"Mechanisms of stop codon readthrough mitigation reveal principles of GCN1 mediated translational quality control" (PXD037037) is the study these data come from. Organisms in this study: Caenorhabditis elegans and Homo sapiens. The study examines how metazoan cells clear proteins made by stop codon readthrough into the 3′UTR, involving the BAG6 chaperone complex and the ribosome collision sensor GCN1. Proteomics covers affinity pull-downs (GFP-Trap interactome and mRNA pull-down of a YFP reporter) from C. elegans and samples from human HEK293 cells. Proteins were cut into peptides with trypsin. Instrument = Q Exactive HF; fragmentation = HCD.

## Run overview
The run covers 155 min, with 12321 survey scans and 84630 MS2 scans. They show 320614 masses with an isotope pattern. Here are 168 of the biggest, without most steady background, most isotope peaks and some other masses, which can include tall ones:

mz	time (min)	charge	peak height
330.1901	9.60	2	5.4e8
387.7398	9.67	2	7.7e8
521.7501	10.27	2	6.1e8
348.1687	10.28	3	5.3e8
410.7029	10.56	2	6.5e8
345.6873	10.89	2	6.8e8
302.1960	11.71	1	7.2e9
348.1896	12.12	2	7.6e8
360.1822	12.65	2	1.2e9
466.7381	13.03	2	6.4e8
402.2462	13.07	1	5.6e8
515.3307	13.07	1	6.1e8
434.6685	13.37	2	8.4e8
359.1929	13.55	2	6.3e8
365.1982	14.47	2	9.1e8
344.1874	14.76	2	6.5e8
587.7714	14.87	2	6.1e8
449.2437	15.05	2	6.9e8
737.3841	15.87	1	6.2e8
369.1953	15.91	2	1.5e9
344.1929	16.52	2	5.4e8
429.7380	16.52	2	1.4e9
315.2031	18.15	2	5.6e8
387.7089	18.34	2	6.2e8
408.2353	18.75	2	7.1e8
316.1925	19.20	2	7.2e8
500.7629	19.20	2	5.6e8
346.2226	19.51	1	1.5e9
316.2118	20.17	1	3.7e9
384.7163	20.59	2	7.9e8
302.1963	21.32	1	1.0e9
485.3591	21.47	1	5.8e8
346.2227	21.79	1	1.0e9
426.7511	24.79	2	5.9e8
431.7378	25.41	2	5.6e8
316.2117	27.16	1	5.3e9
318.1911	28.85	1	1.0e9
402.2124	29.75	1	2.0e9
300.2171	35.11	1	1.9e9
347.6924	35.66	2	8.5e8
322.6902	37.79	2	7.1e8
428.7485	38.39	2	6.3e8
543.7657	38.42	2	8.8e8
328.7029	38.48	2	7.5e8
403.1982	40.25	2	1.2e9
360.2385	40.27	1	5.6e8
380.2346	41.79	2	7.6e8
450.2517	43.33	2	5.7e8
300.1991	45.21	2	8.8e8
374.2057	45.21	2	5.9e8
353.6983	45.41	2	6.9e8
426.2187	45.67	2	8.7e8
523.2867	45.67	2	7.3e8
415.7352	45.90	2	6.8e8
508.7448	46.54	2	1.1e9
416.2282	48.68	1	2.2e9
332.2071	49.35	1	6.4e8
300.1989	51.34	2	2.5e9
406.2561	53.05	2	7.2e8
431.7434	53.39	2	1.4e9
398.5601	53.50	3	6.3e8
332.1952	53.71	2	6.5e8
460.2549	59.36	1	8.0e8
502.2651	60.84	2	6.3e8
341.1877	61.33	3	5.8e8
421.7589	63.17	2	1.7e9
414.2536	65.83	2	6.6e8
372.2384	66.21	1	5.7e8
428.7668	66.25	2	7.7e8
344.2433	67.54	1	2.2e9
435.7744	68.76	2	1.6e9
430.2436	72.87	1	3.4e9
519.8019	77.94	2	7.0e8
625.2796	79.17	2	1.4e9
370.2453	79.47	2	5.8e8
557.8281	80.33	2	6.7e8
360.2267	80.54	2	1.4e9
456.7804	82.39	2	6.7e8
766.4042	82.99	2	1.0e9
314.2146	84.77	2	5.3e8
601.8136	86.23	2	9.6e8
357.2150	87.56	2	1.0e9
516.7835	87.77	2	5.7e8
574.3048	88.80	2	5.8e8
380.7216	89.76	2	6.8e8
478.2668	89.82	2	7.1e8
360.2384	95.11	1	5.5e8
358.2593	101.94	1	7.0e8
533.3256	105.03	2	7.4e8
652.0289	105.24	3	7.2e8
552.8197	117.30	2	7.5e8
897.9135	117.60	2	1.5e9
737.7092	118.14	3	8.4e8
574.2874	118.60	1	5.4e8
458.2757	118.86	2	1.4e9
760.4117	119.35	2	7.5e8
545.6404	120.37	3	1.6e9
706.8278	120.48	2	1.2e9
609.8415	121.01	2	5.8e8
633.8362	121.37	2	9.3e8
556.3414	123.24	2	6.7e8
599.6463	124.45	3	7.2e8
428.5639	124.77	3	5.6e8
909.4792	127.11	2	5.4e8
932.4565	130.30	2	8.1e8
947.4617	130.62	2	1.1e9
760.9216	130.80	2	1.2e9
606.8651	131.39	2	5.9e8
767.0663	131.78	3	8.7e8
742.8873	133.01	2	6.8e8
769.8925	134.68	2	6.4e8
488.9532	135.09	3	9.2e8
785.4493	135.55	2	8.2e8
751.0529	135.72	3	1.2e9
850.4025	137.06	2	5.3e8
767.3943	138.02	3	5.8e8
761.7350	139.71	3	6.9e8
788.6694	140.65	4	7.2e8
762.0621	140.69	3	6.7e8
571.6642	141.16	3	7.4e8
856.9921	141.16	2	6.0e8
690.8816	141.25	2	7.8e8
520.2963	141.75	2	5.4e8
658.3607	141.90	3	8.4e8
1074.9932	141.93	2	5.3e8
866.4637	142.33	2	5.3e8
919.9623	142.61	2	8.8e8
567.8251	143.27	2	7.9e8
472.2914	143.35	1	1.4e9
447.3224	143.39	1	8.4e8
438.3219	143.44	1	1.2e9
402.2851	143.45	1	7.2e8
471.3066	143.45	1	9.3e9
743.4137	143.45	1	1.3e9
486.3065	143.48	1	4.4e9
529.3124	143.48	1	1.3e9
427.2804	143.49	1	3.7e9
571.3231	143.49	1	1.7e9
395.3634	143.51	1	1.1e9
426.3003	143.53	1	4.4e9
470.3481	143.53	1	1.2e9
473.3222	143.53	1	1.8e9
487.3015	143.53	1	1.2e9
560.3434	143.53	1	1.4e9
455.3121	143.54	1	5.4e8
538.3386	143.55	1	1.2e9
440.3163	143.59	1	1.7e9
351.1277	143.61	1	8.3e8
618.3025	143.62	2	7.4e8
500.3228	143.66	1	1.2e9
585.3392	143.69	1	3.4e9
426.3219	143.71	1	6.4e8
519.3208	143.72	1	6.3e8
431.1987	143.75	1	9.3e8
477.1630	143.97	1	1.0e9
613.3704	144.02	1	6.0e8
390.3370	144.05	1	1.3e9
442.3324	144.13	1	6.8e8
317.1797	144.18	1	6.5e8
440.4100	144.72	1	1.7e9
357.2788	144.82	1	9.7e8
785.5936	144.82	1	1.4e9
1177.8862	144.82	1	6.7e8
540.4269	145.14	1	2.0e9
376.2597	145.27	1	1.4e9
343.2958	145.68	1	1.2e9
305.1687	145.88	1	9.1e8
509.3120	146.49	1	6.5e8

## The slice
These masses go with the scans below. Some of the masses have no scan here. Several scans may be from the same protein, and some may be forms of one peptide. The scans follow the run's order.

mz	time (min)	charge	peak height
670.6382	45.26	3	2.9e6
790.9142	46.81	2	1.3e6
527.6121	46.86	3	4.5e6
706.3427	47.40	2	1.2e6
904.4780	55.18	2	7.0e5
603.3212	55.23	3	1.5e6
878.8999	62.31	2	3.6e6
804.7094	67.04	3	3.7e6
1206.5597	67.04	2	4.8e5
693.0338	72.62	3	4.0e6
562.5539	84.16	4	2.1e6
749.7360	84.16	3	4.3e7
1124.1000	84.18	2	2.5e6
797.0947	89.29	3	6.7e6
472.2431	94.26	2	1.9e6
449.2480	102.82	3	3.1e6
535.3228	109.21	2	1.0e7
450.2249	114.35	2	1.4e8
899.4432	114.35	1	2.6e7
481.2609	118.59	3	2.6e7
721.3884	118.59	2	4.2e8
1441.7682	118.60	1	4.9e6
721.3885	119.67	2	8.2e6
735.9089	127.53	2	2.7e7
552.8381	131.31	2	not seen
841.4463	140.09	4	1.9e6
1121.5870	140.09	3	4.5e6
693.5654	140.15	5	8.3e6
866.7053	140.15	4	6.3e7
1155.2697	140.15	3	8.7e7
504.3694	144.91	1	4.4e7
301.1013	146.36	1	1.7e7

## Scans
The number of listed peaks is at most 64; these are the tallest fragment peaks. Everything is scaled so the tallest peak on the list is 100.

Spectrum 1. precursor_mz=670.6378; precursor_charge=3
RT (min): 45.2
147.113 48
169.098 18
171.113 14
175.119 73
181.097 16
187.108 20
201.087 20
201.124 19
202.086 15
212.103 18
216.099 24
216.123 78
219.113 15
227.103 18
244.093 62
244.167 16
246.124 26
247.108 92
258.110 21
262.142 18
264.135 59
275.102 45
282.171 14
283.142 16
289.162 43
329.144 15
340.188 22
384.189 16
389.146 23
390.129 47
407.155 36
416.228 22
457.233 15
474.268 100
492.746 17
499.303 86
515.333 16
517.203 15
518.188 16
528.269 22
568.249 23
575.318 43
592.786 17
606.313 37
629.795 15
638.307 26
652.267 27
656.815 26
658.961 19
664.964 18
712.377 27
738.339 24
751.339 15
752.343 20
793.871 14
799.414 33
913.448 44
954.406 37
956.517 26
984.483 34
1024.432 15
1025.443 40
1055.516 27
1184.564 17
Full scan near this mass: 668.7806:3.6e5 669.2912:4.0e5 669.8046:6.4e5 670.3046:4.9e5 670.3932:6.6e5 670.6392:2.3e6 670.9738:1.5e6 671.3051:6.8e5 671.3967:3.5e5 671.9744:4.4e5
Peak labels: 175.119: y(1)+ +R, 474.268: y(4)+ +PTT, 575.318: y(5)+ +T, 712.377: y(6)+ +H, 799.414: y(7)+ +S, 913.448: y(8)+ +N, 457.233: y(8)++, 984.483: y(9)+ +A, 492.746: y(9)++, 1055.516: y(10)+ +A, 528.269: y(10)++, 1184.564: y(11)+ +E, 592.786: y(11)++, 656.815: y(13)++ +GA, 738.339: y(14)++ +Y, 407.155: b(3)+ +QYD, 793.871: y(15)-NH3++, 275.102: b(2)-NH3+, 389.146: b(3)-H2O+, 390.129: b(3)-NH3+, 517.203: b(4)-H2O+, 518.188: b(4)-NH3+, 264.135: a(2)+, 664.964: precursor-NH3+++, 201.087: internal AE, 216.099: internal DQ-CO, 244.093: internal DQ, 258.110: internal GAE, 329.144: internal GAEA
First choice: QYDQYGAEAANSHTPTTR
How sure: almost certain
Could also be: none in contention

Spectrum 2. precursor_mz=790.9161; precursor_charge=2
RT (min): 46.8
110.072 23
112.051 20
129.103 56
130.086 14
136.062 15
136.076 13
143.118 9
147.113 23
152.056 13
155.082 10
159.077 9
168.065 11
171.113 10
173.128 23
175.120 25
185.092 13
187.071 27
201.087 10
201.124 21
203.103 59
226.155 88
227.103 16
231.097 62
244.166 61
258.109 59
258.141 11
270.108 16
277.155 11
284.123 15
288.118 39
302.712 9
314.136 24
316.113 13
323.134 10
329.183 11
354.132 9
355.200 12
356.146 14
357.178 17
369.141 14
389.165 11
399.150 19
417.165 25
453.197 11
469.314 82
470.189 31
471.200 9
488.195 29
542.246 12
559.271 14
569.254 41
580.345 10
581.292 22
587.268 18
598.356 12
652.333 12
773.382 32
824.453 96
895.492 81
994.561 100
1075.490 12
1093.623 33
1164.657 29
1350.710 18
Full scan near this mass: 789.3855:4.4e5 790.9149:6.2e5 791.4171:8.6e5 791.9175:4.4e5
Peak labels: 147.113: y(1)+ +K, 244.166: y(2)+ +P, 469.314: y(4)+ +PK, 598.356: y(5)+ +E, 824.453: y(7)+ +PE, 895.492: y(8)+ +A, 994.561: y(9)+ +V, 1093.623: y(10)+ +V, 1164.657: y(11)+ +A, 1350.710: y(13)+ +GE, 231.097: b(2)+ +TE, 288.118: b(3)+ +G, 417.165: b(4)+ +E, 488.195: b(5)+ +A, 587.268: b(6)+ +V, 129.103: y(1)-H2O+, 130.086: y(1)-NH3+, 226.155: y(2)-H2O+, 580.345: y(5)-H2O+, 270.108: b(3)-H2O+, 399.150: b(4)-H2O+, 470.189: b(5)-H2O+, 569.254: b(6)-H2O+, 203.103: a(2)+, 389.165: a(4)+, 559.271: a(6)+, 143.118: internal AV-CO, 159.077: internal EG-CO, 171.113: internal AV, 187.071: internal EG, 201.087: internal EA, 227.103: internal PE, 258.109: internal GEA, 316.113: internal EGE, 355.200: internal EPK, 356.146: internal PEE, 357.178: internal GEAV, 453.197: internal PEEP, 581.292: internal PEEPK
First choice: TEGEAVVAPEEPKPK
How sure: almost certain
Could also be: none in contention

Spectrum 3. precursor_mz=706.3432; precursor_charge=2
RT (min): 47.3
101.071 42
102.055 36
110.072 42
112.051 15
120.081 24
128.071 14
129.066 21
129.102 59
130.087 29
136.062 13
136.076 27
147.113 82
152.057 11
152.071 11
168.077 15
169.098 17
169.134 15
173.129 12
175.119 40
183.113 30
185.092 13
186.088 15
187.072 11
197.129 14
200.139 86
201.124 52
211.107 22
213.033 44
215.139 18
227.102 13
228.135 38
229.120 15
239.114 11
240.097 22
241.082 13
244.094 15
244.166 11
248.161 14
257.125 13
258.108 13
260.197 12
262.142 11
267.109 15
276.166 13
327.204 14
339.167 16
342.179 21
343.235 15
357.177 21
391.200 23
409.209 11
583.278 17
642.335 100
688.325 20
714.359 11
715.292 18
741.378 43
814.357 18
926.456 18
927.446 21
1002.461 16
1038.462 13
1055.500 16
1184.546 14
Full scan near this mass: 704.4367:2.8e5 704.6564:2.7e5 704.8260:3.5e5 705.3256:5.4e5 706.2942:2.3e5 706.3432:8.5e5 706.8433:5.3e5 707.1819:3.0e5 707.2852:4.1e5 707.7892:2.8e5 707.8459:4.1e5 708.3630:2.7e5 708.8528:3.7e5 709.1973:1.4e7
Peak labels: 147.113: y(1)+ +K, 343.235: y(3)+ +PV, 741.378: y(7)+, 926.456: y(10)+ +GGA, 1055.500: y(11)+ +E, 1184.546: y(12)+ +E, 228.135: b(2)+ +NI, 357.177: b(3)+ +E, 129.102: y(1)-H2O+, 130.087: y(1)-NH3+, 211.107: b(2)-NH3+, 339.167: b(3)-H2O+, 200.139: a(2)+, 186.088: internal GGA, 244.094: internal EGG, 102.055: imm E
First choice: NIEEGGAPGDEPVK
How sure: highly likely
Could also be: none in contention

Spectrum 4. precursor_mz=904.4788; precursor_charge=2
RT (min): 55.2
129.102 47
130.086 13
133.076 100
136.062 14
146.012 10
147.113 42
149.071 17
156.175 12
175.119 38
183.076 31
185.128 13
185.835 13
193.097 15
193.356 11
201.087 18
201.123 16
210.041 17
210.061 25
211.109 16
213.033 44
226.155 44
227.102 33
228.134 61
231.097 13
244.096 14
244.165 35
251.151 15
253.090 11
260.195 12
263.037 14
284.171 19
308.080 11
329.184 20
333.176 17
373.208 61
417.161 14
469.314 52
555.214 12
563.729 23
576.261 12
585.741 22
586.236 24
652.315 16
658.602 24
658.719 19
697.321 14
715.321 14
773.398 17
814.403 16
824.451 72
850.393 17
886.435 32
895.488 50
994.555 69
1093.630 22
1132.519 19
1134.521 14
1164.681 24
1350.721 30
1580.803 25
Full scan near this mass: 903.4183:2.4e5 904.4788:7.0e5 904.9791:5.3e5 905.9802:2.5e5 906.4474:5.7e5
Relative to scan 2, this peptide measures about 227.13 Da heavier. The peaks in common include that scan's y(2)+, y(4)+, y(7)+, y(8)+, y(9)+, y(10)+, y(11)+ and y(13)+. Moved by the same mass: that scan's b(5)+ to 715.321 (b(7)+ here), b(6)+ to 814.403 (b(8)+ here).
Peak labels: 147.113: y(1)+ +K, 244.165: y(2)+ +P, 469.314: y(4)+ +PK, 824.451: y(7)+ +PEE, 895.488: y(8)+ +A, 994.555: y(9)+ +V, 1093.630: y(10)+ +V, 1164.681: y(11)+ +A, 1350.721: y(13)+ +GE, 1580.803: y(15)+ +TE, 228.134: b(2)+ +VQ, 329.184: b(3)+ +T, 715.321: b(7)+, 814.403: b(8)+ +V, 129.102: y(1)-H2O+, 130.086: y(1)-NH3+, 226.155: y(2)-H2O+, 211.109: b(2)-NH3+, 697.321: b(7)-H2O+, 417.161: internal TEGE
First choice: VQTEGEAVVAPEEPKPK
How sure: almost certain
Could also be: none in contention

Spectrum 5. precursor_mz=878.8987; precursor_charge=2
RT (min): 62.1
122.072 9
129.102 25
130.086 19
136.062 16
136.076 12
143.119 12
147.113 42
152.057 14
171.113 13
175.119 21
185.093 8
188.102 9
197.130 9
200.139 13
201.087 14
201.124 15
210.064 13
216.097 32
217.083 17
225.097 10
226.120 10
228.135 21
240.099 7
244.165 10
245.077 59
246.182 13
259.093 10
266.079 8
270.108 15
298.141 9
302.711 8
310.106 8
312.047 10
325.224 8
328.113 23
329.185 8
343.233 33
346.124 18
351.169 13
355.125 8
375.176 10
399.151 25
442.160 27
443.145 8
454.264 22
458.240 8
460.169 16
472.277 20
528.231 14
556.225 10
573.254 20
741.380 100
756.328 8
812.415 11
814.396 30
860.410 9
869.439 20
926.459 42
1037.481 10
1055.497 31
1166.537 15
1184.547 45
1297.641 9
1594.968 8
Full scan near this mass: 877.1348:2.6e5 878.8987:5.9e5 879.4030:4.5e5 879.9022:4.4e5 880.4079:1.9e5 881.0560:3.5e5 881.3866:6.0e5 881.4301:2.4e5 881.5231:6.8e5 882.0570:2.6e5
Compared with scan 3, the neutral mass is about 345.11 Da heavier. The peaks in common include that scan's y(1)+, y(3)+, y(7)+, y(10)+, y(11)+ and y(12)+. Moved by the same mass: scan 3's b(2)+ to 573.254 (b(5)+ here).
Peak labels: 147.113: y(1)+ +K, 246.182: y(2)+ +V, 343.233: y(3)+ +P, 472.277: y(4)+ +E, 741.380: y(7)+ +PGD, 812.415: y(8)+ +A, 869.439: y(9)+ +G, 926.459: y(10)+ +G, 1055.497: y(11)+ +E, 1184.547: y(12)+ +E, 1297.641: y(13)+ +I, 245.077: b(2)+ +DE, 346.124: b(3)+ +T, 460.169: b(4)+ +N, 573.254: b(5)+ +I, 129.102: y(1)-H2O+, 130.086: y(1)-NH3+, 325.224: y(3)-H2O+, 454.264: y(4)-H2O+, 1037.481: y(11)-H2O+, 1166.537: y(12)-H2O+, 328.113: b(3)-H2O+, 442.160: b(4)-H2O+, 443.145: b(4)-NH3+, 556.225: b(5)-NH3+, 217.083: a(2)+, 188.102: internal TN-CO, 197.130: internal PV, 200.139: internal NI-CO, 216.097: internal TN, 226.120: internal GAP, 228.135: internal NI, 259.093: internal EE, 270.108: internal PGD, 399.151: internal PGDE
First choice: DETNIEEGGAPGDEPVK
How sure: almost certain
Could also be: none in contention

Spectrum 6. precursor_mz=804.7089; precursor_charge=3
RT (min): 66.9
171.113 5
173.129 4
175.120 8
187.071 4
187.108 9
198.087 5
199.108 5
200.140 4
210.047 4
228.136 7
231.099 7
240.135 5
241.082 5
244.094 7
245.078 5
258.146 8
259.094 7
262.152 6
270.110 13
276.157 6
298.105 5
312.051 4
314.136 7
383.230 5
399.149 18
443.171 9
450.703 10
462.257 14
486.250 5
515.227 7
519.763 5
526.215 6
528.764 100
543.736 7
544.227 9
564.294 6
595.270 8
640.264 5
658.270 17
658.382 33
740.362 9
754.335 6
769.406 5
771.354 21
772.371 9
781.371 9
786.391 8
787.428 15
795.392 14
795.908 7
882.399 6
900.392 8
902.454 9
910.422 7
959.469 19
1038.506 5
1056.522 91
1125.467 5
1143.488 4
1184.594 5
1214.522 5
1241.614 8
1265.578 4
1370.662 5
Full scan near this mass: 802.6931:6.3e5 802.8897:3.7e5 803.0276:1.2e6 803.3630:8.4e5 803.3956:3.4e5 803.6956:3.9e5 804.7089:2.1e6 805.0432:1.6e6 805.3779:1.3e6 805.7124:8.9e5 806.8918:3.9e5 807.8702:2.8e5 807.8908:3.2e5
Peak labels: 276.157: y(2)+ +EK, 462.257: y(3)+ +K[Carboxymethyl], 658.382: y(5)+ +PV, 787.428: y(6)+ +E, 902.454: y(7)+ +D, 959.469: y(8)+ +G, 1056.522: y(9)+ +P, 528.764: y(9)++, 564.294: y(10)++ +A, 1184.594: y(11)+ +G, 1241.614: y(12)+ +G, 1370.662: y(13)+ +E, 240.135: b(3)+ +AAP, 258.146: y(2)-H2O+, 769.406: y(6)-H2O+, 1038.506: y(9)-H2O+, 519.763: y(9)-H2O++, 171.113: internal PT-CO, 187.071: internal EG, 199.108: internal PT, 200.140: internal NI-CO, 228.136: internal NI, 231.099: internal ET, 241.082: internal EE-H2O, 244.094: internal EGG, 245.078: internal DE, 259.094: internal EE, 270.110: internal PGD, 314.136: internal PTD, 383.230: internal PVK[Carboxymethyl], 544.227: internal PTDET, 658.270: internal PTDETN
First choice: AAPTDETNIEEGGAPGDEPVK[Carboxymethyl]EK
How sure: more likely than not
Could also be: none in contention

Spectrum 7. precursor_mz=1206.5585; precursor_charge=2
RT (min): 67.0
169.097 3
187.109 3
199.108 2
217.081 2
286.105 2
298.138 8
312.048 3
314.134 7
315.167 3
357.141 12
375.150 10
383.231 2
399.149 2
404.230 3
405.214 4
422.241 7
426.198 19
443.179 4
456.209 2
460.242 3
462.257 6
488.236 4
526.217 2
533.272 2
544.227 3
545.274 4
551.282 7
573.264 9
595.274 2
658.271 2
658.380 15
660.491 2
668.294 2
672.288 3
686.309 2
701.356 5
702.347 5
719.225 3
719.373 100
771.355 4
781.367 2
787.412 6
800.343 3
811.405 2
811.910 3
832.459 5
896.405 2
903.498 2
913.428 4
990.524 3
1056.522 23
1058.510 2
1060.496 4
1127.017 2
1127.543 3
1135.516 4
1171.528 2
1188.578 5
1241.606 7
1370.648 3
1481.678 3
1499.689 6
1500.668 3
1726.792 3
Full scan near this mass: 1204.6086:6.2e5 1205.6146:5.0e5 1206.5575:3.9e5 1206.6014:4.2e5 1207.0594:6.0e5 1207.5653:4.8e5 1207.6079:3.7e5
Peak labels: 462.257: y(3)+ +K[Carboxymethyl]EK, 658.380: y(5)+ +PV, 787.412: y(6)+ +E, 1056.522: y(9)+ +PGD, 1127.543: y(10)+ +A, 1241.606: y(12)+ +GG, 1370.648: y(13)+ +E, 1499.689: y(14)+ +E, 1726.792: y(16)+ +NI, 1135.516: y(21)++, 456.209: b(5)+, 686.309: b(7)+ +ET, 800.343: b(8)+ +N, 913.428: b(9)+ +I, 1171.528: b(11)+ +EE, 1481.678: y(14)-H2O+, 1127.017: y(21)-NH3++, 668.294: b(7)-H2O+, 896.405: b(9)-NH3+, 314.134: internal PTD, 383.231: internal PVK[Carboxymethyl], 399.149: internal PGDE, 443.179: internal PTDE, 544.227: internal PTDET, 595.274: internal PGDEPV, 658.271: internal PTDETN
First choice: AAPTDETNIEEGGAPGDEPVK[Carboxymethyl]EK
How sure: about even
Could also be: AAPTDETNIEEGGAPGDEPVKEK[Carboxymethyl], less likely
The doubt is over which residue is modified.

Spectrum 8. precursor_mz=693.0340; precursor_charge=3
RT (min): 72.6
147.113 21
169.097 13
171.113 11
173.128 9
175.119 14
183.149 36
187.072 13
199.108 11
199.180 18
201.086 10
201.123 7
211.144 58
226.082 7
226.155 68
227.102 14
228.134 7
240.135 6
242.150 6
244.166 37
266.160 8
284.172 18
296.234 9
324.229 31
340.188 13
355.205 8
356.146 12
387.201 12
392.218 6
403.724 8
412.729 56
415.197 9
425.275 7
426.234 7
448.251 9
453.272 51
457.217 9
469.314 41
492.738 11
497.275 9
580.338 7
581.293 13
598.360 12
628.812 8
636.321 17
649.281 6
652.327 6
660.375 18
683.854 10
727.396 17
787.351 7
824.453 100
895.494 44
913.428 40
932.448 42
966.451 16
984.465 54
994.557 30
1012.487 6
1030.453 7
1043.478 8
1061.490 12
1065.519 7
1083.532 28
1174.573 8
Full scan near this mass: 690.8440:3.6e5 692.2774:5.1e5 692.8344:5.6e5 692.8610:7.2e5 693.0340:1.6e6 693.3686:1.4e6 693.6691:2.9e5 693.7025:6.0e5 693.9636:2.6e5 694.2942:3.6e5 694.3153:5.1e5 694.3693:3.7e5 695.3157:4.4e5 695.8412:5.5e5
Compared with scan 4, this peptide measures about 269.14 Da heavier. Shared peaks include scan 4's y(1)+, y(2)+, y(4)+, y(7)+, y(8)+ and y(9)+. Moved by the same mass: that scan's b(2)+ to 497.275 (b(5)+ here), b(7)+ to 984.465 (b(10)+ here), b(8)+ to 1083.532 (b(11)+ here).
Peak labels: 147.113: y(1)+ +K, 244.166: y(2)+ +P, 469.314: y(4)+ +PK, 598.360: y(5)+ +E, 727.396: y(6)+ +E, 824.453: y(7)+ +P, 412.729: y(7)++, 895.494: y(8)+ +A, 448.251: y(8)++, 994.557: y(9)+ +V, 169.097: b(2)+ +AP, 497.275: b(5)+ +TVQ, 913.428: b(9)+, 984.465: b(10)+ +A, 1083.532: b(11)+ +V, 226.155: y(2)-H2O+, 403.724: y(7)-H2O++, 581.293: b(6)-NH3+, 966.451: b(10)-H2O+, 1065.519: b(11)-H2O+, 242.150: a(3)+, 171.113: internal AV, 173.128: internal TV-CO, 187.072: internal EG, 199.108: internal PT, 201.086: internal EA, 201.123: internal TV, 227.102: internal PE, 228.134: internal VQ, 356.146: internal PEE, 426.234: internal PTVQ
First choice: APTVQTEGEAVVAPEEPKPK
How sure: almost certain
Could also be: none in contention

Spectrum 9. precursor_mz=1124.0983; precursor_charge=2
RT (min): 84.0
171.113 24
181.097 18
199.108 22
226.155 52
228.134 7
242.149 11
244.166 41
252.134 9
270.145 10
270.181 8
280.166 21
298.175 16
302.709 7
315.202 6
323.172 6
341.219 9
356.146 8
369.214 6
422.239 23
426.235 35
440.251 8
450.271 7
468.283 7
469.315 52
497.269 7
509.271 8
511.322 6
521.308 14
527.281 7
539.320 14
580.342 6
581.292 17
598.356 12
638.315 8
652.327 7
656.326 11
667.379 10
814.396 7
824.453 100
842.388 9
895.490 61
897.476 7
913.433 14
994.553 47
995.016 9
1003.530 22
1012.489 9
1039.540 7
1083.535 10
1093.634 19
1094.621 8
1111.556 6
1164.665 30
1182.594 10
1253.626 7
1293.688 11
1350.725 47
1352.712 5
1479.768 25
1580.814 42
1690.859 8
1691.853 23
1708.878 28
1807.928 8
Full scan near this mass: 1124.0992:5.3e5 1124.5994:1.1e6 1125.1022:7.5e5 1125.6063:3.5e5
Relative to scan 8, the neutral mass is about 170.10 Da heavier. The peaks in common include that scan's y(2)+, y(4)+, y(5)+, y(7)+, y(8)+ and y(9)+. Shifted by that mass: that scan's b(5)+ to 667.379 (b(7)+ here), b(9)+ to 1083.535 (b(11)+ here), b(11)+ to 1253.626 (b(13)+ here).
Peak labels: 244.166: y(2)+ +PK, 469.315: y(4)+ +PK, 598.356: y(5)+ +E, 824.453: y(7)+ +PE, 895.490: y(8)+ +A, 994.553: y(9)+ +V, 1093.634: y(10)+ +V, 1164.665: y(11)+ +A, 1350.725: y(13)+ +GE, 1479.768: y(14)+ +E, 1580.814: y(15)+ +T, 1708.878: y(16)+ +Q, 1807.928: y(17)+ +V, 1003.530: y(19)++ +PT, 171.113: b(2)+ +VA, 242.149: b(3)+ +A, 440.251: b(5)+ +PT, 539.320: b(6)+ +V, 667.379: b(7)+ +Q, 897.476: b(9)+ +TE, 1083.535: b(11)+ +GE, 1253.626: b(13)+ +AV, 1352.712: b(14)+ +V, 226.155: y(2)-H2O+, 580.342: y(5)-H2O+, 1690.859: y(16)-H2O+, 1691.853: y(16)-NH3+, 995.016: y(19)-NH3++, 422.239: b(5)-H2O+, 521.308: b(6)-H2O+, 511.322: a(6)+, 181.097: internal PT-H2O, 199.108: internal PT, 228.134: internal VQ, 252.134: internal APT-H2O, 270.145: internal APT, 270.181: internal AVV, 280.166: internal PTV-H2O, 298.175: internal PTV, 341.219: internal AVVA, 356.146: internal PEE, 369.214: internal APTV, 426.235: internal PTVQ, 527.281: internal PTVQT, 581.292: internal PEEPK, 656.326: internal PTVQTE
First choice: VAAPTVQTEGEAVVAPEEPKPK
How sure: almost certain
Could also be: none in contention

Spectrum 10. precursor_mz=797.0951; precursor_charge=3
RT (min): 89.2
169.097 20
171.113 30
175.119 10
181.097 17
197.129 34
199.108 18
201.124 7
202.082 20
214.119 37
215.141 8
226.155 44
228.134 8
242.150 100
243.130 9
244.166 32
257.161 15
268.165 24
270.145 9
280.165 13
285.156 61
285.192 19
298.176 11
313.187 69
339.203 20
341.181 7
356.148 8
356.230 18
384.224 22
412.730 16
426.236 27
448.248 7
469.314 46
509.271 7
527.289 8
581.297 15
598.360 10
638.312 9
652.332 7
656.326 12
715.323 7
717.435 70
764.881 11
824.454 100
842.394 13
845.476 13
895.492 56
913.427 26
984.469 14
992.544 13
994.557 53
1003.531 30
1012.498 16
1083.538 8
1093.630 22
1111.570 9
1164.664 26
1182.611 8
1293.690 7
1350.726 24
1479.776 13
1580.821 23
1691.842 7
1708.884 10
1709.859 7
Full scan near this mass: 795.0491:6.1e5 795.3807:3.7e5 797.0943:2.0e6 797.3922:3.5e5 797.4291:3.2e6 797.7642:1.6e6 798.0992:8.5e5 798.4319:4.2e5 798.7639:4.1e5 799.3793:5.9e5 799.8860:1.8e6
Relative to scan 9, this peptide measures about 142.08 Da heavier. The peaks in common include that scan's y(9)+, y(10)+, y(11)+, y(13)+, y(14)+, y(15)+, y(16)+ and y(19)++. Shifted by that mass: scan 9's b(2)+ to 313.187 (b(4)+ here), b(3)+ to 384.224 (b(5)+ here).
Peak labels: 244.166: y(2)+ +PK, 469.314: y(4)+ +PK, 598.360: y(5)+ +E, 824.454: y(7)+ +PE, 412.730: y(7)++, 895.492: y(8)+ +A, 448.248: y(8)++, 994.557: y(9)+ +V, 1093.630: y(10)+ +V, 1164.664: y(11)+ +A, 1293.690: y(12)+ +E, 1350.726: y(13)+ +G, 1479.776: y(14)+ +E, 1580.821: y(15)+ +T, 1708.884: y(16)+ +Q, 1003.531: y(19)++ +PTV, 242.150: b(3)+ +AAV, 313.187: b(4)+ +A, 384.224: b(5)+ +A, 226.155: y(2)-H2O+, 1691.842: y(16)-NH3+, 285.192: a(4)+, 356.230: a(5)+, 169.097: internal AP, 171.113: internal AV, 181.097: internal PT-H2O, 199.108: internal PT, 201.124: internal TV, 228.134: internal VQ, 268.165: internal VAP, 270.145: internal APT, 280.165: internal PTV-H2O, 298.176: internal PTV, 339.203: internal VAAP, 341.181: internal AAPT, 356.148: internal PEE, 426.236: internal PTVQ, 581.297: internal PEEPK, 656.326: internal PTVQTE
First choice: AAVAAPTVQTEGEAVVAPEEPKPK
How sure: almost certain
Could also be: none in contention

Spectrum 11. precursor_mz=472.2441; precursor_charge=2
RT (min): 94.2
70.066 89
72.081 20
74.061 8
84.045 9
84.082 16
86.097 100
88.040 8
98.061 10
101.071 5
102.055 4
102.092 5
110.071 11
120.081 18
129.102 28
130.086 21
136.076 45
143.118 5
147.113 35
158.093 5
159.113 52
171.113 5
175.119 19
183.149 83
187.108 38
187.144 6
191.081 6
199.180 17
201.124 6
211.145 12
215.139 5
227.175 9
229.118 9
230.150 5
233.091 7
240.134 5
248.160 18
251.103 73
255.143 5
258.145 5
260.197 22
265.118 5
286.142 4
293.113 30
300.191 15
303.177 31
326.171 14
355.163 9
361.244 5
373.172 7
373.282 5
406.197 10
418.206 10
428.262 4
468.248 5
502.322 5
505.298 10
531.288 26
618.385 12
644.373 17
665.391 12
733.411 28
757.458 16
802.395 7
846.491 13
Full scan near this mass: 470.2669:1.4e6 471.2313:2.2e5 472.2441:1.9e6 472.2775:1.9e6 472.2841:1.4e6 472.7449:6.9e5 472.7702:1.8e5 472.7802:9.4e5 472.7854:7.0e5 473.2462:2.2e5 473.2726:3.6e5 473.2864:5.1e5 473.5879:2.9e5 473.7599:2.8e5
Peak labels: 147.113: y(1)+ +K, 260.197: y(2)+ +L, 373.282: y(3)+ +I, 502.322: y(4)+ +E, 665.391: y(5)+ +Y, 129.102: y(1)-H2O+, 130.086: y(1)-NH3+, 88.040: a(1)+, 251.103: a(2)+, 406.197: internal YEI, 84.045: imm E-H2O, 84.082: imm K-NH3, 86.097: imm L/I, 102.055: imm E, 136.076: imm Y
First choice: DYYEILK
How sure: almost certain
Could also be: none in contention

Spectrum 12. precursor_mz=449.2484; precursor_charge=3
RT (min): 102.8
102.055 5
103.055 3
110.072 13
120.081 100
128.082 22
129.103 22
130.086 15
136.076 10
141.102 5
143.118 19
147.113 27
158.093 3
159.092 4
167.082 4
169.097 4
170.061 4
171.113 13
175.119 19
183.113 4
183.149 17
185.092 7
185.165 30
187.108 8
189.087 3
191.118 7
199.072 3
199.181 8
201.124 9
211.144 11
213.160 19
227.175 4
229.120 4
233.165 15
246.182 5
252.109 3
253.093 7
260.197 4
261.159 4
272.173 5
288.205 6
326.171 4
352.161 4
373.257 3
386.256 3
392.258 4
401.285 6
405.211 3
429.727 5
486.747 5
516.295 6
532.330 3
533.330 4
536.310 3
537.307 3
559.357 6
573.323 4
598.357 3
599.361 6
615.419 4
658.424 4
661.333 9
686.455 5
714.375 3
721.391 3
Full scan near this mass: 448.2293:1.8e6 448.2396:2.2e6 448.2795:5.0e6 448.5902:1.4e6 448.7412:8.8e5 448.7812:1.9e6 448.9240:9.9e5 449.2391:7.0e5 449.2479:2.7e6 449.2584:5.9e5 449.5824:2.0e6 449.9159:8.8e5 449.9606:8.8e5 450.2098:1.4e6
Peak labels: 147.113: y(1)+ +K, 246.182: y(2)+ +V, 721.391: y(6)+, 429.727: y(7)++ +H, 486.747: y(8)++ +N, 261.159: b(2)+ +FL, 129.103: y(1)-H2O+, 130.086: y(1)-NH3+, 233.165: a(2)+, 110.072: imm H, 120.081: imm F
First choice: FLINHDFNVVK
How sure: almost certain
Could also be: none in contention

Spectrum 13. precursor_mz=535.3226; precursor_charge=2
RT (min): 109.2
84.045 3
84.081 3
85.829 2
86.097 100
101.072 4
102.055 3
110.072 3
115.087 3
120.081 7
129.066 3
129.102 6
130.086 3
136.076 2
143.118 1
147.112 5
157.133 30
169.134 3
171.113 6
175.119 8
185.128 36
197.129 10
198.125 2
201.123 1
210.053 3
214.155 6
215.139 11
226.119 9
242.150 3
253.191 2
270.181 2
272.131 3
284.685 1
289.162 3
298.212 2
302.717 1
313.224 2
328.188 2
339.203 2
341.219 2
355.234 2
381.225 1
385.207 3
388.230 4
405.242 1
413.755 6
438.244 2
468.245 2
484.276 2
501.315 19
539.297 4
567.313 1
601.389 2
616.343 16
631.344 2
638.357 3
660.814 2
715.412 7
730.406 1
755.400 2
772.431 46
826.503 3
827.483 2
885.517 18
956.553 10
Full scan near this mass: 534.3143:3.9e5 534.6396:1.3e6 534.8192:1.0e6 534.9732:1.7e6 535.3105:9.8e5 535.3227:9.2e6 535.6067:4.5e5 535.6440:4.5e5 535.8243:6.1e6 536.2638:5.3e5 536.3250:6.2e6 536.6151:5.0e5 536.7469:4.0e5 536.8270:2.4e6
Peak labels: 175.119: y(1)+ +R, 289.162: y(2)+ +N, 388.230: y(3)+ +V, 501.315: y(4)+ +L, 616.343: y(5)+ +D, 715.412: y(6)+ +V, 772.431: y(7)+ +G, 885.517: y(8)+ +I, 956.553: y(9)+ +A, 185.128: b(2)+ +IA, 298.212: b(3)+ +I, 355.234: b(4)+ +G, 755.400: y(7)-NH3+, 157.133: a(2)+, 143.118: internal IG-CO, 171.113: internal IG, 242.150: internal AIG, 270.181: internal IGV, 328.188: internal VDL, 341.219: internal AIGV, 385.207: internal IGVD, 86.097: imm L/I
First choice: IAIGVDLVNR
How sure: almost certain
Could also be: none in contention

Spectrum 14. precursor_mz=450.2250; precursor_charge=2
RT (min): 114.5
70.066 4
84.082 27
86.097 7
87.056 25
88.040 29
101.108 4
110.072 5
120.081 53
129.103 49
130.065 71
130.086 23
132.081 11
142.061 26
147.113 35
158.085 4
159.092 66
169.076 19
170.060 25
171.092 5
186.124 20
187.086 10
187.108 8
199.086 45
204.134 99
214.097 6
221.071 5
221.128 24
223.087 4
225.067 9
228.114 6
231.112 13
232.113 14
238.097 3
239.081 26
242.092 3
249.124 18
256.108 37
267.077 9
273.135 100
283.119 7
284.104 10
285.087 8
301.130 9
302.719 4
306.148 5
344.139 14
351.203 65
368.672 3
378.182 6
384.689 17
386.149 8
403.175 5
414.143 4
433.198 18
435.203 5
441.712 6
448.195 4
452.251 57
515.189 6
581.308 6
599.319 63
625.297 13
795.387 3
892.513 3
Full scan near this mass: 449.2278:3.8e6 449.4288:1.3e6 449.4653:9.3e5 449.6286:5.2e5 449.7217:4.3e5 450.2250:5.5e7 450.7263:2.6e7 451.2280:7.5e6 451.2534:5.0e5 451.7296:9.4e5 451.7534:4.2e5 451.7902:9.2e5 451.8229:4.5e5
Peak labels: 147.113: y(1)+ +K, 204.134: y(2)+ +G, 351.203: y(3)+ +F, 452.251: y(4)+ +T, 599.319: y(5)+ +F, 301.130: b(2)+ +NW, 448.195: b(3)+ +F, 129.103: y(1)-H2O+, 130.086: y(1)-NH3+, 186.124: y(2)-H2O+, 187.108: y(2)-NH3+, 581.308: y(5)-H2O+, 384.689: y(6)-NH3++, 283.119: b(2)-H2O+, 284.104: b(2)-NH3+, 87.056: a(1)+, 273.135: a(2)+, 441.712: precursor-NH3++, 221.128: internal FT-CO, 231.112: internal FT-H2O, 249.124: internal FT, 435.203: internal WFT, 84.082: imm K-NH3, 101.108: imm K, 120.081: imm F, 159.092: imm W
First choice: NWFTFGK
How sure: almost certain
Could also be: none in contention

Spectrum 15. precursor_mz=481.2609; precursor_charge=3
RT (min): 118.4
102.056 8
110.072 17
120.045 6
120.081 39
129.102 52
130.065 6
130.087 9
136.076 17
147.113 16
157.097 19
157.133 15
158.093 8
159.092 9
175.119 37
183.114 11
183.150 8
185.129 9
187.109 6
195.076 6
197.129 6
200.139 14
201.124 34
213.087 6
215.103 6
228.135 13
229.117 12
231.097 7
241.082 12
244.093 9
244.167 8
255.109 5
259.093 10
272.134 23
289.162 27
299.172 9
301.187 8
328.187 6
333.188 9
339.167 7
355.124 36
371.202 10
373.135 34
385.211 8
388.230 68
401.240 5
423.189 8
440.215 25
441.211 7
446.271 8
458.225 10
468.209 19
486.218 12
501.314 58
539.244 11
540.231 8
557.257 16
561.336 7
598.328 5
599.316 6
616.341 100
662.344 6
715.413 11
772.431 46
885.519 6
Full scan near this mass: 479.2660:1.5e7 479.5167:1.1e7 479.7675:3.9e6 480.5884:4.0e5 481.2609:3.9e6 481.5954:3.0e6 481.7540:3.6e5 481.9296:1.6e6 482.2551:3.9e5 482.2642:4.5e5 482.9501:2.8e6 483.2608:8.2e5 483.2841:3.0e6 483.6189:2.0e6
Compared with scan 13, this peptide measures about 372.13 Da heavier. Recurring here: scan 13's y(1)+, y(2)+, y(3)+, y(4)+, y(5)+, y(6)+, y(7)+ and y(8)+. Shifted by that mass: scan 13's b(2)+ to 557.257 (b(5)+ here).
Peak labels: 175.119: y(1)+ +R, 289.162: y(2)+ +N, 388.230: y(3)+ +V, 501.314: y(4)+ +L, 616.341: y(5)+ +D, 715.413: y(6)+ +V, 772.431: y(7)+ +G, 885.519: y(8)+ +I, 259.093: b(2)+ +EE, 373.135: b(3)+ +N, 486.218: b(4)+ +I, 557.257: b(5)+ +A, 158.093: y(1)-NH3+, 272.134: y(2)-NH3+, 371.202: y(3)-NH3+, 598.328: y(5)-H2O+, 599.316: y(5)-NH3+, 241.082: b(2)-H2O+, 355.124: b(3)-H2O+, 468.209: b(4)-H2O+, 539.244: b(5)-H2O+, 540.231: b(5)-NH3+, 102.056: a(1)+, 231.097: a(2)+, 458.225: a(4)+, 129.102: internal GV-CO, 157.097: internal GV, 157.133: internal IA-CO, 185.129: internal IA, 187.109: internal VD-CO, 200.139: internal NI-CO, 201.124: internal DL-CO, 215.103: internal VD, 228.135: internal NI, 229.117: internal DL, 244.093: internal EN, 299.172: internal NIA, 328.187: internal VDL, 385.211: internal IGVD
First choice: EENIAIGVDLVNR
How sure: almost certain
Could also be: none in contention

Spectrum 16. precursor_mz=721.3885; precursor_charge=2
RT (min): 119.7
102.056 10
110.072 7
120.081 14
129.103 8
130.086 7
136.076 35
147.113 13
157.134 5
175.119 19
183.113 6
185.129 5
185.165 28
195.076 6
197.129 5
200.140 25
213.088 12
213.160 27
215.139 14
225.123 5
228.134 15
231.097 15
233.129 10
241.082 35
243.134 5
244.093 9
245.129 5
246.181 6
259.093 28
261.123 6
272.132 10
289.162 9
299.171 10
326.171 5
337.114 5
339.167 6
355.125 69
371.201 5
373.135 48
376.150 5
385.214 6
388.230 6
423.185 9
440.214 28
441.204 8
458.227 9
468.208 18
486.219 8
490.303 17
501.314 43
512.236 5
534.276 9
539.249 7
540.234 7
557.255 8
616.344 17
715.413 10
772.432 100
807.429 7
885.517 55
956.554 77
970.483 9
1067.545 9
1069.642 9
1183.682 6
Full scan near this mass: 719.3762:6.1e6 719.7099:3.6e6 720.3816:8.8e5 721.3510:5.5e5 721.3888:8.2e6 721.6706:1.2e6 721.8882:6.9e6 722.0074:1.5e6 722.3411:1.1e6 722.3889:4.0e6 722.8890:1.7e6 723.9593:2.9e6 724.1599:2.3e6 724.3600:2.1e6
Same neutral mass as scan 15, at another charge. Recurring here: that scan's y(1)+, y(2)+, y(3)+, y(4)+, y(5)+, y(6)+, y(7)+ and y(8)+.
Peak labels: 175.119: y(1)+ +R, 289.162: y(2)+ +N, 388.230: y(3)+ +V, 501.314: y(4)+ +L, 616.344: y(5)+ +D, 715.413: y(6)+ +V, 772.432: y(7)+ +G, 885.517: y(8)+ +I, 956.554: y(9)+ +A, 1069.642: y(10)+ +I, 1183.682: y(11)+ +N, 259.093: b(2)+ +EE, 373.135: b(3)+ +N, 486.219: b(4)+ +I, 557.255: b(5)+ +A, 371.201: y(3)-NH3+, 241.082: b(2)-H2O+, 355.125: b(3)-H2O+, 468.208: b(4)-H2O+, 539.249: b(5)-H2O+, 540.234: b(5)-NH3+, 102.056: a(1)+, 231.097: a(2)+, 458.227: a(4)+, 157.134: internal IA-CO, 185.129: internal IA, 185.165: internal LV-CO, 200.140: internal NI-CO, 213.160: internal LV, 228.134: internal NI, 244.093: internal EN, 299.171: internal NIA
First choice: EENIAIGVDLVNR
How sure: almost certain
Could also be: none in contention

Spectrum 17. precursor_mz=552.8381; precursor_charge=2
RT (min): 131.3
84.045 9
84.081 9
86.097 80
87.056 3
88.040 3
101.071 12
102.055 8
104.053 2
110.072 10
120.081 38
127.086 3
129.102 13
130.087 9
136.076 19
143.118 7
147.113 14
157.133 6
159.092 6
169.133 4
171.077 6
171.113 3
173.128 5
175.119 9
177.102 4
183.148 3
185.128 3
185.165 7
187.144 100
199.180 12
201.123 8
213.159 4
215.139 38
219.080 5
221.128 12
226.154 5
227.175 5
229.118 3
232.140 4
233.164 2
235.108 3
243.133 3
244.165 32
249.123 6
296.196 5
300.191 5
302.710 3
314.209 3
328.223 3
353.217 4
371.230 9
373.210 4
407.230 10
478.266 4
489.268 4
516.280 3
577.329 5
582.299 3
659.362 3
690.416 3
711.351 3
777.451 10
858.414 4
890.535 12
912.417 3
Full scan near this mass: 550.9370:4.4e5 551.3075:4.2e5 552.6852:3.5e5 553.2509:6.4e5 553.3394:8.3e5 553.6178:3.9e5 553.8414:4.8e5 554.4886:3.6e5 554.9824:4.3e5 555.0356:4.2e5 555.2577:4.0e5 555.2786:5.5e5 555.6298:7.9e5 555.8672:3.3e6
Peak labels: 147.113: y(1)+ +K, 244.165: y(2)+ +P, 407.230: y(3)+ +Y, 478.266: y(4)+ +A, 577.329: y(5)+ +V, 690.416: y(6)+ +L, 777.451: y(7)+ +S, 890.535: y(8)+ +L, 215.139: b(2)+ +TL, 328.223: b(3)+ +L, 129.102: y(1)-H2O+, 130.087: y(1)-NH3+, 226.154: y(2)-H2O+, 187.144: a(2)+, 143.118: internal VA-CO, 171.113: internal VA, 173.128: internal LS-CO, 185.165: internal LV-CO, 199.180: internal LL-CO, 201.123: internal LS, 213.159: internal LV, 227.175: internal LL, 235.108: internal AY, 296.196: internal LLS-H2O, 300.191: internal SLV, 314.209: internal LLS, 371.230: internal SLVA, 84.081: imm K-NH3, 86.097: imm L/I, 136.076: imm Y
First choice: TLLSLVAYPK
How sure: almost certain
Could also be: none in contention

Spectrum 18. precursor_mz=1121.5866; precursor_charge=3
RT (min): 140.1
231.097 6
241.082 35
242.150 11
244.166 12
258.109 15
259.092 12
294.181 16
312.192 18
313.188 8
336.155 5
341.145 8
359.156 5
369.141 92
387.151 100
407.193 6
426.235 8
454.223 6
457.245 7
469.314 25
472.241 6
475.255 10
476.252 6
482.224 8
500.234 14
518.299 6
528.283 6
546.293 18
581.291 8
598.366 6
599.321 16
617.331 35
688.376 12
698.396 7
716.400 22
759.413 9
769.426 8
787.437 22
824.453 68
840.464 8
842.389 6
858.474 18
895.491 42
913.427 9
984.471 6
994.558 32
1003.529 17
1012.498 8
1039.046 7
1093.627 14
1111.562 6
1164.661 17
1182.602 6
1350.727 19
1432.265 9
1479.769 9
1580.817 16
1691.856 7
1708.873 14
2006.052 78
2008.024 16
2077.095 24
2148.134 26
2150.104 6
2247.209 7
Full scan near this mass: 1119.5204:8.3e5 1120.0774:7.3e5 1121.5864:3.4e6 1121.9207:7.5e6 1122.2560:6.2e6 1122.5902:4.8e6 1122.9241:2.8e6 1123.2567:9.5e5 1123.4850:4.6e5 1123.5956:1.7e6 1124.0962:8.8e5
Relative to scan 10, this peptide measures about 973.47 Da heavier. Shared peaks include scan 10's y(9)+, y(10)+, y(11)+, y(13)+, y(14)+, y(15)+, y(16)+ and y(19)++.
Peak labels: 244.166: y(2)+ +PK, 469.314: y(4)+ +PK, 824.453: y(7)+ +PEE, 895.491: y(8)+ +A, 994.558: y(9)+ +V, 1093.627: y(10)+ +V, 1164.661: y(11)+ +A, 1350.727: y(13)+ +GE, 1479.769: y(14)+ +E, 1580.817: y(15)+ +T, 1708.873: y(16)+ +Q, 2006.052: y(19)+ +PTV, 1003.529: y(19)++, 2077.095: y(20)+ +A, 1039.046: y(20)++, 2148.134: y(21)+ +A, 2247.209: y(22)+ +V, 1432.265: y(28)++, 259.092: b(2)+ +EE, 387.151: b(3)+ +Q, 500.234: b(4)+ +I, 1691.856: y(16)-NH3+, 241.082: b(2)-H2O+, 369.141: b(3)-H2O+, 482.224: b(4)-H2O+, 231.097: a(2)+, 359.156: a(3)+, 472.241: a(4)+, 242.150: internal QI, 258.109: internal EQ, 294.181: internal PLT-H2O, 312.192: internal PLT, 313.188: internal AAVA, 336.155: internal TYA, 407.193: internal TYAA, 426.235: internal PTVQ, 475.255: internal PLTY, 546.293: internal PLTYA, 581.291: internal PEEPK, 617.331: internal PLTYAA
First choice: EEQIPLTYAAVAAPTVQTEGEAVVAPEEPKPK
How sure: almost certain
Could also be: none in contention

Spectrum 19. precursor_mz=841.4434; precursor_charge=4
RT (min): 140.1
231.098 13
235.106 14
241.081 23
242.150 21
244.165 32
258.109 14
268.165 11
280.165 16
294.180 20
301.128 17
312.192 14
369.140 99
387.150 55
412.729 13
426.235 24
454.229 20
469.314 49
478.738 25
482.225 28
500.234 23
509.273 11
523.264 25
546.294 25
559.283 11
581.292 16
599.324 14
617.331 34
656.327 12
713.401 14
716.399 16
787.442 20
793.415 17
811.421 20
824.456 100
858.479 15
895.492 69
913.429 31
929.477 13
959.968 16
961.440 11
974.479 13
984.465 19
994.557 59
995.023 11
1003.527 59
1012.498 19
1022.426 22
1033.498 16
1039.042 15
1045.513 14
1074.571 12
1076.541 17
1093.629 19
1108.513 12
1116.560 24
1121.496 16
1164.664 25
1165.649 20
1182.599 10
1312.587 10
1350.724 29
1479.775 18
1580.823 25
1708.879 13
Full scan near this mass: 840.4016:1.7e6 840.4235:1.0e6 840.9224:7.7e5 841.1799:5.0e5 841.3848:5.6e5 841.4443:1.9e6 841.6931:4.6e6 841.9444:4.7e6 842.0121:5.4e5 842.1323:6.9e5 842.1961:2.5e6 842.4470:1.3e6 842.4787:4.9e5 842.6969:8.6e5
The same neutral mass as scan 18, in a different charge state and at about the same time. Recurring here: scan 18's y(10)+, y(11)+, y(13)+, y(14)+, y(15)+, y(16)+, y(19)++ and y(20)++.
Peak labels: 244.165: y(2)+ +PK, 469.314: y(4)+ +PK, 824.456: y(7)+ +PEE, 412.729: y(7)++, 895.492: y(8)+ +A, 994.557: y(9)+ +V, 1093.629: y(10)+ +V, 1164.664: y(11)+ +A, 1350.724: y(13)+ +GE, 1479.775: y(14)+ +E, 1580.823: y(15)+ +T, 1708.879: y(16)+ +Q, 1003.527: y(19)++ +PTV, 1039.042: y(20)++ +A, 1074.571: y(21)++ +A, 387.150: b(3)+ +EEQ, 500.234: b(4)+ +I, 811.421: b(7)+ +PLT, 974.479: b(8)+ +Y, 1045.513: b(9)+ +A, 1116.560: b(10)+ +A, 995.023: y(19)-NH3++, 241.081: b(2)-H2O+, 369.140: b(3)-H2O+, 482.225: b(4)-H2O+, 793.415: b(7)-H2O+, 231.098: a(2)+, 235.106: internal YA, 242.150: internal QI, 258.109: internal EQ, 268.165: internal VAP, 294.180: internal PLT-H2O, 312.192: internal PLT, 426.235: internal PTVQ, 546.294: internal PLTYA, 581.292: internal PEEPK, 617.331: internal PLTYAA, 656.327: internal PTVQTE
First choice: EEQIPLTYAAVAAPTVQTEGEAVVAPEEPKPK
How sure: almost certain
Could also be: none in contention

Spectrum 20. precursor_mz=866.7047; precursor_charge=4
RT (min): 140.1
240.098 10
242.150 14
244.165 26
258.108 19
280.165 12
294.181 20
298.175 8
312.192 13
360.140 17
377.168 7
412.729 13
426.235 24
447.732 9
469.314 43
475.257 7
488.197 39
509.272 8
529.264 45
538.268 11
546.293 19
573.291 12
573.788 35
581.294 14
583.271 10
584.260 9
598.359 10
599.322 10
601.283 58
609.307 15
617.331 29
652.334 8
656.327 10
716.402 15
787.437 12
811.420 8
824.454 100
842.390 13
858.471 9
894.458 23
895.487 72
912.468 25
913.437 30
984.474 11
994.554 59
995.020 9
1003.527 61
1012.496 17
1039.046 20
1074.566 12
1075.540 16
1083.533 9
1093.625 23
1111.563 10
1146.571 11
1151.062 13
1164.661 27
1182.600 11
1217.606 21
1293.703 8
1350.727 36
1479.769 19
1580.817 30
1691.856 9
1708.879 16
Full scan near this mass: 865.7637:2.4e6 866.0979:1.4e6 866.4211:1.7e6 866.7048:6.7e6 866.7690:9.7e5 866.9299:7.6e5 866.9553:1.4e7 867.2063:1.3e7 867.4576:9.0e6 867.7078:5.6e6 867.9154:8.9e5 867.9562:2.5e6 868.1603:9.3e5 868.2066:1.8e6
Relative to scan 19, this peptide measures about 101.05 Da heavier. Recurring here: that scan's y(11)+, y(13)+, y(14)+, y(15)+, y(16)+, y(19)++, y(20)++ and y(21)++. Moved by the same mass: scan 19's b(3)+ to 488.197 (b(4)+ here), b(4)+ to 601.283 (b(5)+ here), b(7)+ to 912.468 (b(8)+ here), b(8)+ to 1075.540 (b(9)+ here), b(9)+ to 1146.571 (b(10)+ here).
Peak labels: 244.165: y(2)+ +PK, 469.314: y(4)+ +PK, 598.359: y(5)+ +E, 824.454: y(7)+ +PE, 412.729: y(7)++, 895.487: y(8)+ +A, 994.554: y(9)+ +V, 1093.625: y(10)+ +V, 1164.661: y(11)+ +A, 1293.703: y(12)+ +E, 1350.727: y(13)+ +G, 1479.769: y(14)+ +E, 1580.817: y(15)+ +T, 1708.879: y(16)+ +Q, 1003.527: y(19)++ +PTV, 1039.046: y(20)++ +A, 1074.566: y(21)++ +A, 360.140: b(3)+ +TEE, 488.197: b(4)+ +Q, 601.283: b(5)+ +I, 811.420: b(7)+ +PL, 912.468: b(8)+ +T, 1075.540: b(9)+ +Y, 1146.571: b(10)+ +A, 1217.606: b(11)+ +A, 1691.856: y(16)-NH3+, 995.020: y(19)-NH3++, 583.271: b(5)-H2O+, 584.260: b(5)-NH3+, 894.458: b(8)-H2O+, 573.291: a(5)+, 240.098: internal EQ-H2O, 242.150: internal QI, 258.108: internal EQ, 280.165: internal PTV-H2O, 294.181: internal PLT-H2O, 298.175: internal PTV, 312.192: internal PLT, 426.235: internal PTVQ, 475.257: internal PLTY, 546.293: internal PLTYA, 581.294: internal PEEPK, 617.331: internal PLTYAA, 656.327: internal PTVQTE
First choice: TEEQIPLTYAAVAAPTVQTEGEAVVAPEEPKPK
How sure: almost certain
Could also be: none in contention

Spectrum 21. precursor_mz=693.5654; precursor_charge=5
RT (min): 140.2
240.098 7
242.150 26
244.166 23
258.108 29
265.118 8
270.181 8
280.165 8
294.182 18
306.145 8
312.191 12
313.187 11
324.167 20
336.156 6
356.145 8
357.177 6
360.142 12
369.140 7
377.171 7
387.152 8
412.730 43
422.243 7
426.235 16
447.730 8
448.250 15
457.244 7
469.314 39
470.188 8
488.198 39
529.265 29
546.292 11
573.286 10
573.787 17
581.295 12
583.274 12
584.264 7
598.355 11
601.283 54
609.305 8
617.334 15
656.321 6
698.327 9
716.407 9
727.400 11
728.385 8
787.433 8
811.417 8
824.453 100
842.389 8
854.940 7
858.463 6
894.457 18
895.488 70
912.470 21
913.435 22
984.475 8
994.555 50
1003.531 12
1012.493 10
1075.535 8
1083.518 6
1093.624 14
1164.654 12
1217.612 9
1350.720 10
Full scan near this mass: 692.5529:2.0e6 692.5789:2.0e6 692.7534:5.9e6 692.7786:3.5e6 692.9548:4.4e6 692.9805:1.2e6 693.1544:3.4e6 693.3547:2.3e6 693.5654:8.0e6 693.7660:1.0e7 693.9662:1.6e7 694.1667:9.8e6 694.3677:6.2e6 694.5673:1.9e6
The same neutral mass as scan 20, at another charge and at about the same time. Shared peaks include that scan's y(7)+, y(7)++, y(8)+, y(9)+, y(10)+, y(11)+, y(13)+ and y(19)++.
Peak labels: 244.166: y(2)+ +PK, 469.314: y(4)+ +PK, 598.355: y(5)+ +E, 727.400: y(6)+ +E, 824.453: y(7)+ +P, 412.730: y(7)++, 895.488: y(8)+ +A, 448.250: y(8)++, 994.555: y(9)+ +V, 1093.624: y(10)+ +V, 1164.654: y(11)+ +A, 1350.720: y(13)+ +GE, 854.940: y(16)++ +QTE, 1003.531: y(19)++ +PTV, 360.142: b(3)+ +TEE, 488.198: b(4)+ +Q, 601.283: b(5)+ +I, 698.327: b(6)+ +P, 811.417: b(7)+ +L, 912.470: b(8)+ +T, 1075.535: b(9)+ +Y, 1217.612: b(11)+ +AA, 470.188: b(4)-H2O+, 583.274: b(5)-H2O+, 584.264: b(5)-NH3+, 894.457: b(8)-H2O+, 573.286: a(5)+, 240.098: internal EQ-H2O, 242.150: internal QI, 258.108: internal EQ, 265.118: internal TY, 270.181: internal AVV, 294.182: internal PLT-H2O, 306.145: internal YAA, 312.191: internal PLT, 313.187: internal AAVA, 336.156: internal TYA, 356.145: internal PEE, 357.177: internal GEAV, 369.140: internal EEQ-H2O, 387.152: internal EEQ, 426.235: internal PTVQ, 546.292: internal PLTYA, 581.295: internal PEEPK, 617.334: internal PLTYAA, 656.321: internal PTVQTE
First choice: TEEQIPLTYAAVAAPTVQTEGEAVVAPEEPKPK
How sure: almost certain
Could also be: none in contention

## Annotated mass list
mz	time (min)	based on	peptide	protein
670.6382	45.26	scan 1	QYDQYGAEAANSHTPTTR	dnj-1
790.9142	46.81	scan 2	TEGEAVVAPEEPKPK	cav-1
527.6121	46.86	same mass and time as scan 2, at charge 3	TEGEAVVAPEEPKPK	cav-1
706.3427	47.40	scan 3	NIEEGGAPGDEPVK	cav-1
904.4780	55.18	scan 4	VQTEGEAVVAPEEPKPK	cav-1
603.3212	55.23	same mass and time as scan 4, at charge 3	VQTEGEAVVAPEEPKPK	cav-1
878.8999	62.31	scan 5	DETNIEEGGAPGDEPVK	cav-1
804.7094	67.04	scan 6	AAPTDETNIEEGGAPGDEPVK[Carboxymethyl]EK (uncertain)	cav-1, if the peptide is right
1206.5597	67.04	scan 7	AAPTDETNIEEGGAPGDEPVK[Carboxymethyl]EK (uncertain)	cav-1, if the peptide is right
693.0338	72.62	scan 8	APTVQTEGEAVVAPEEPKPK	cav-1
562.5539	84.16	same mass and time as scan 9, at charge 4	VAAPTVQTEGEAVVAPEEPKPK	cav-1
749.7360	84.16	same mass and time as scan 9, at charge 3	VAAPTVQTEGEAVVAPEEPKPK	cav-1
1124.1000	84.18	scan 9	VAAPTVQTEGEAVVAPEEPKPK	cav-1
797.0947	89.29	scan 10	AAVAAPTVQTEGEAVVAPEEPKPK	cav-1
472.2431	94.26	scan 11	DYYEILK	dnj-1
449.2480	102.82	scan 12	FLINHDFNVVK	cul-5
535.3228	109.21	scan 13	IAIGVDLVNR	cav-1
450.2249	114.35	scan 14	NWFTFGK	cav-1
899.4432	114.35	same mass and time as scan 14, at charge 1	NWFTFGK	cav-1
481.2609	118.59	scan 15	EENIAIGVDLVNR	cav-1
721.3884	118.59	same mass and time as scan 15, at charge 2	EENIAIGVDLVNR	cav-1
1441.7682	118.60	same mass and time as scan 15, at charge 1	EENIAIGVDLVNR	cav-1
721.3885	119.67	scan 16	EENIAIGVDLVNR	cav-1
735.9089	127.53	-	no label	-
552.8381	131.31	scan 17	TLLSLVAYPK	cul-5
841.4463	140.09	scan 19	EEQIPLTYAAVAAPTVQTEGEAVVAPEEPKPK	cav-1
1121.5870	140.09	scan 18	EEQIPLTYAAVAAPTVQTEGEAVVAPEEPKPK	cav-1
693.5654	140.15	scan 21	TEEQIPLTYAAVAAPTVQTEGEAVVAPEEPKPK	cav-1
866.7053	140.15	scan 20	TEEQIPLTYAAVAAPTVQTEGEAVVAPEEPKPK	cav-1
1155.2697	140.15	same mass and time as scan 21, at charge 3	TEEQIPLTYAAVAAPTVQTEGEAVVAPEEPKPK	cav-1
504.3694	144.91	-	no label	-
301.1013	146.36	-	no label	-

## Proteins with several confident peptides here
- Scans 1 and 11: 2 peptides of DnaJ homolog subfamily B member 1 (dnj-1, Q17438). These scans cover residues 137-143 and 196-213 of its 401 residues.
- Scans 2, 3, 4, 5, 8, 9, 10, 13, 14, 15, 16, 18, 19, 20 and 21: 12 peptides of Caveolin-1 (cav-1, Q94051). These scans cover residues 9-41, 43-49, 56-72 and 93-105 of its 235 residues. Scans 6 and 7 may belong here too.
- Scans 12 and 17: 2 peptides of Cullin-5 (cul-5, Q23639). These scans cover residues 616-625 and 651-661 of its 765 residues.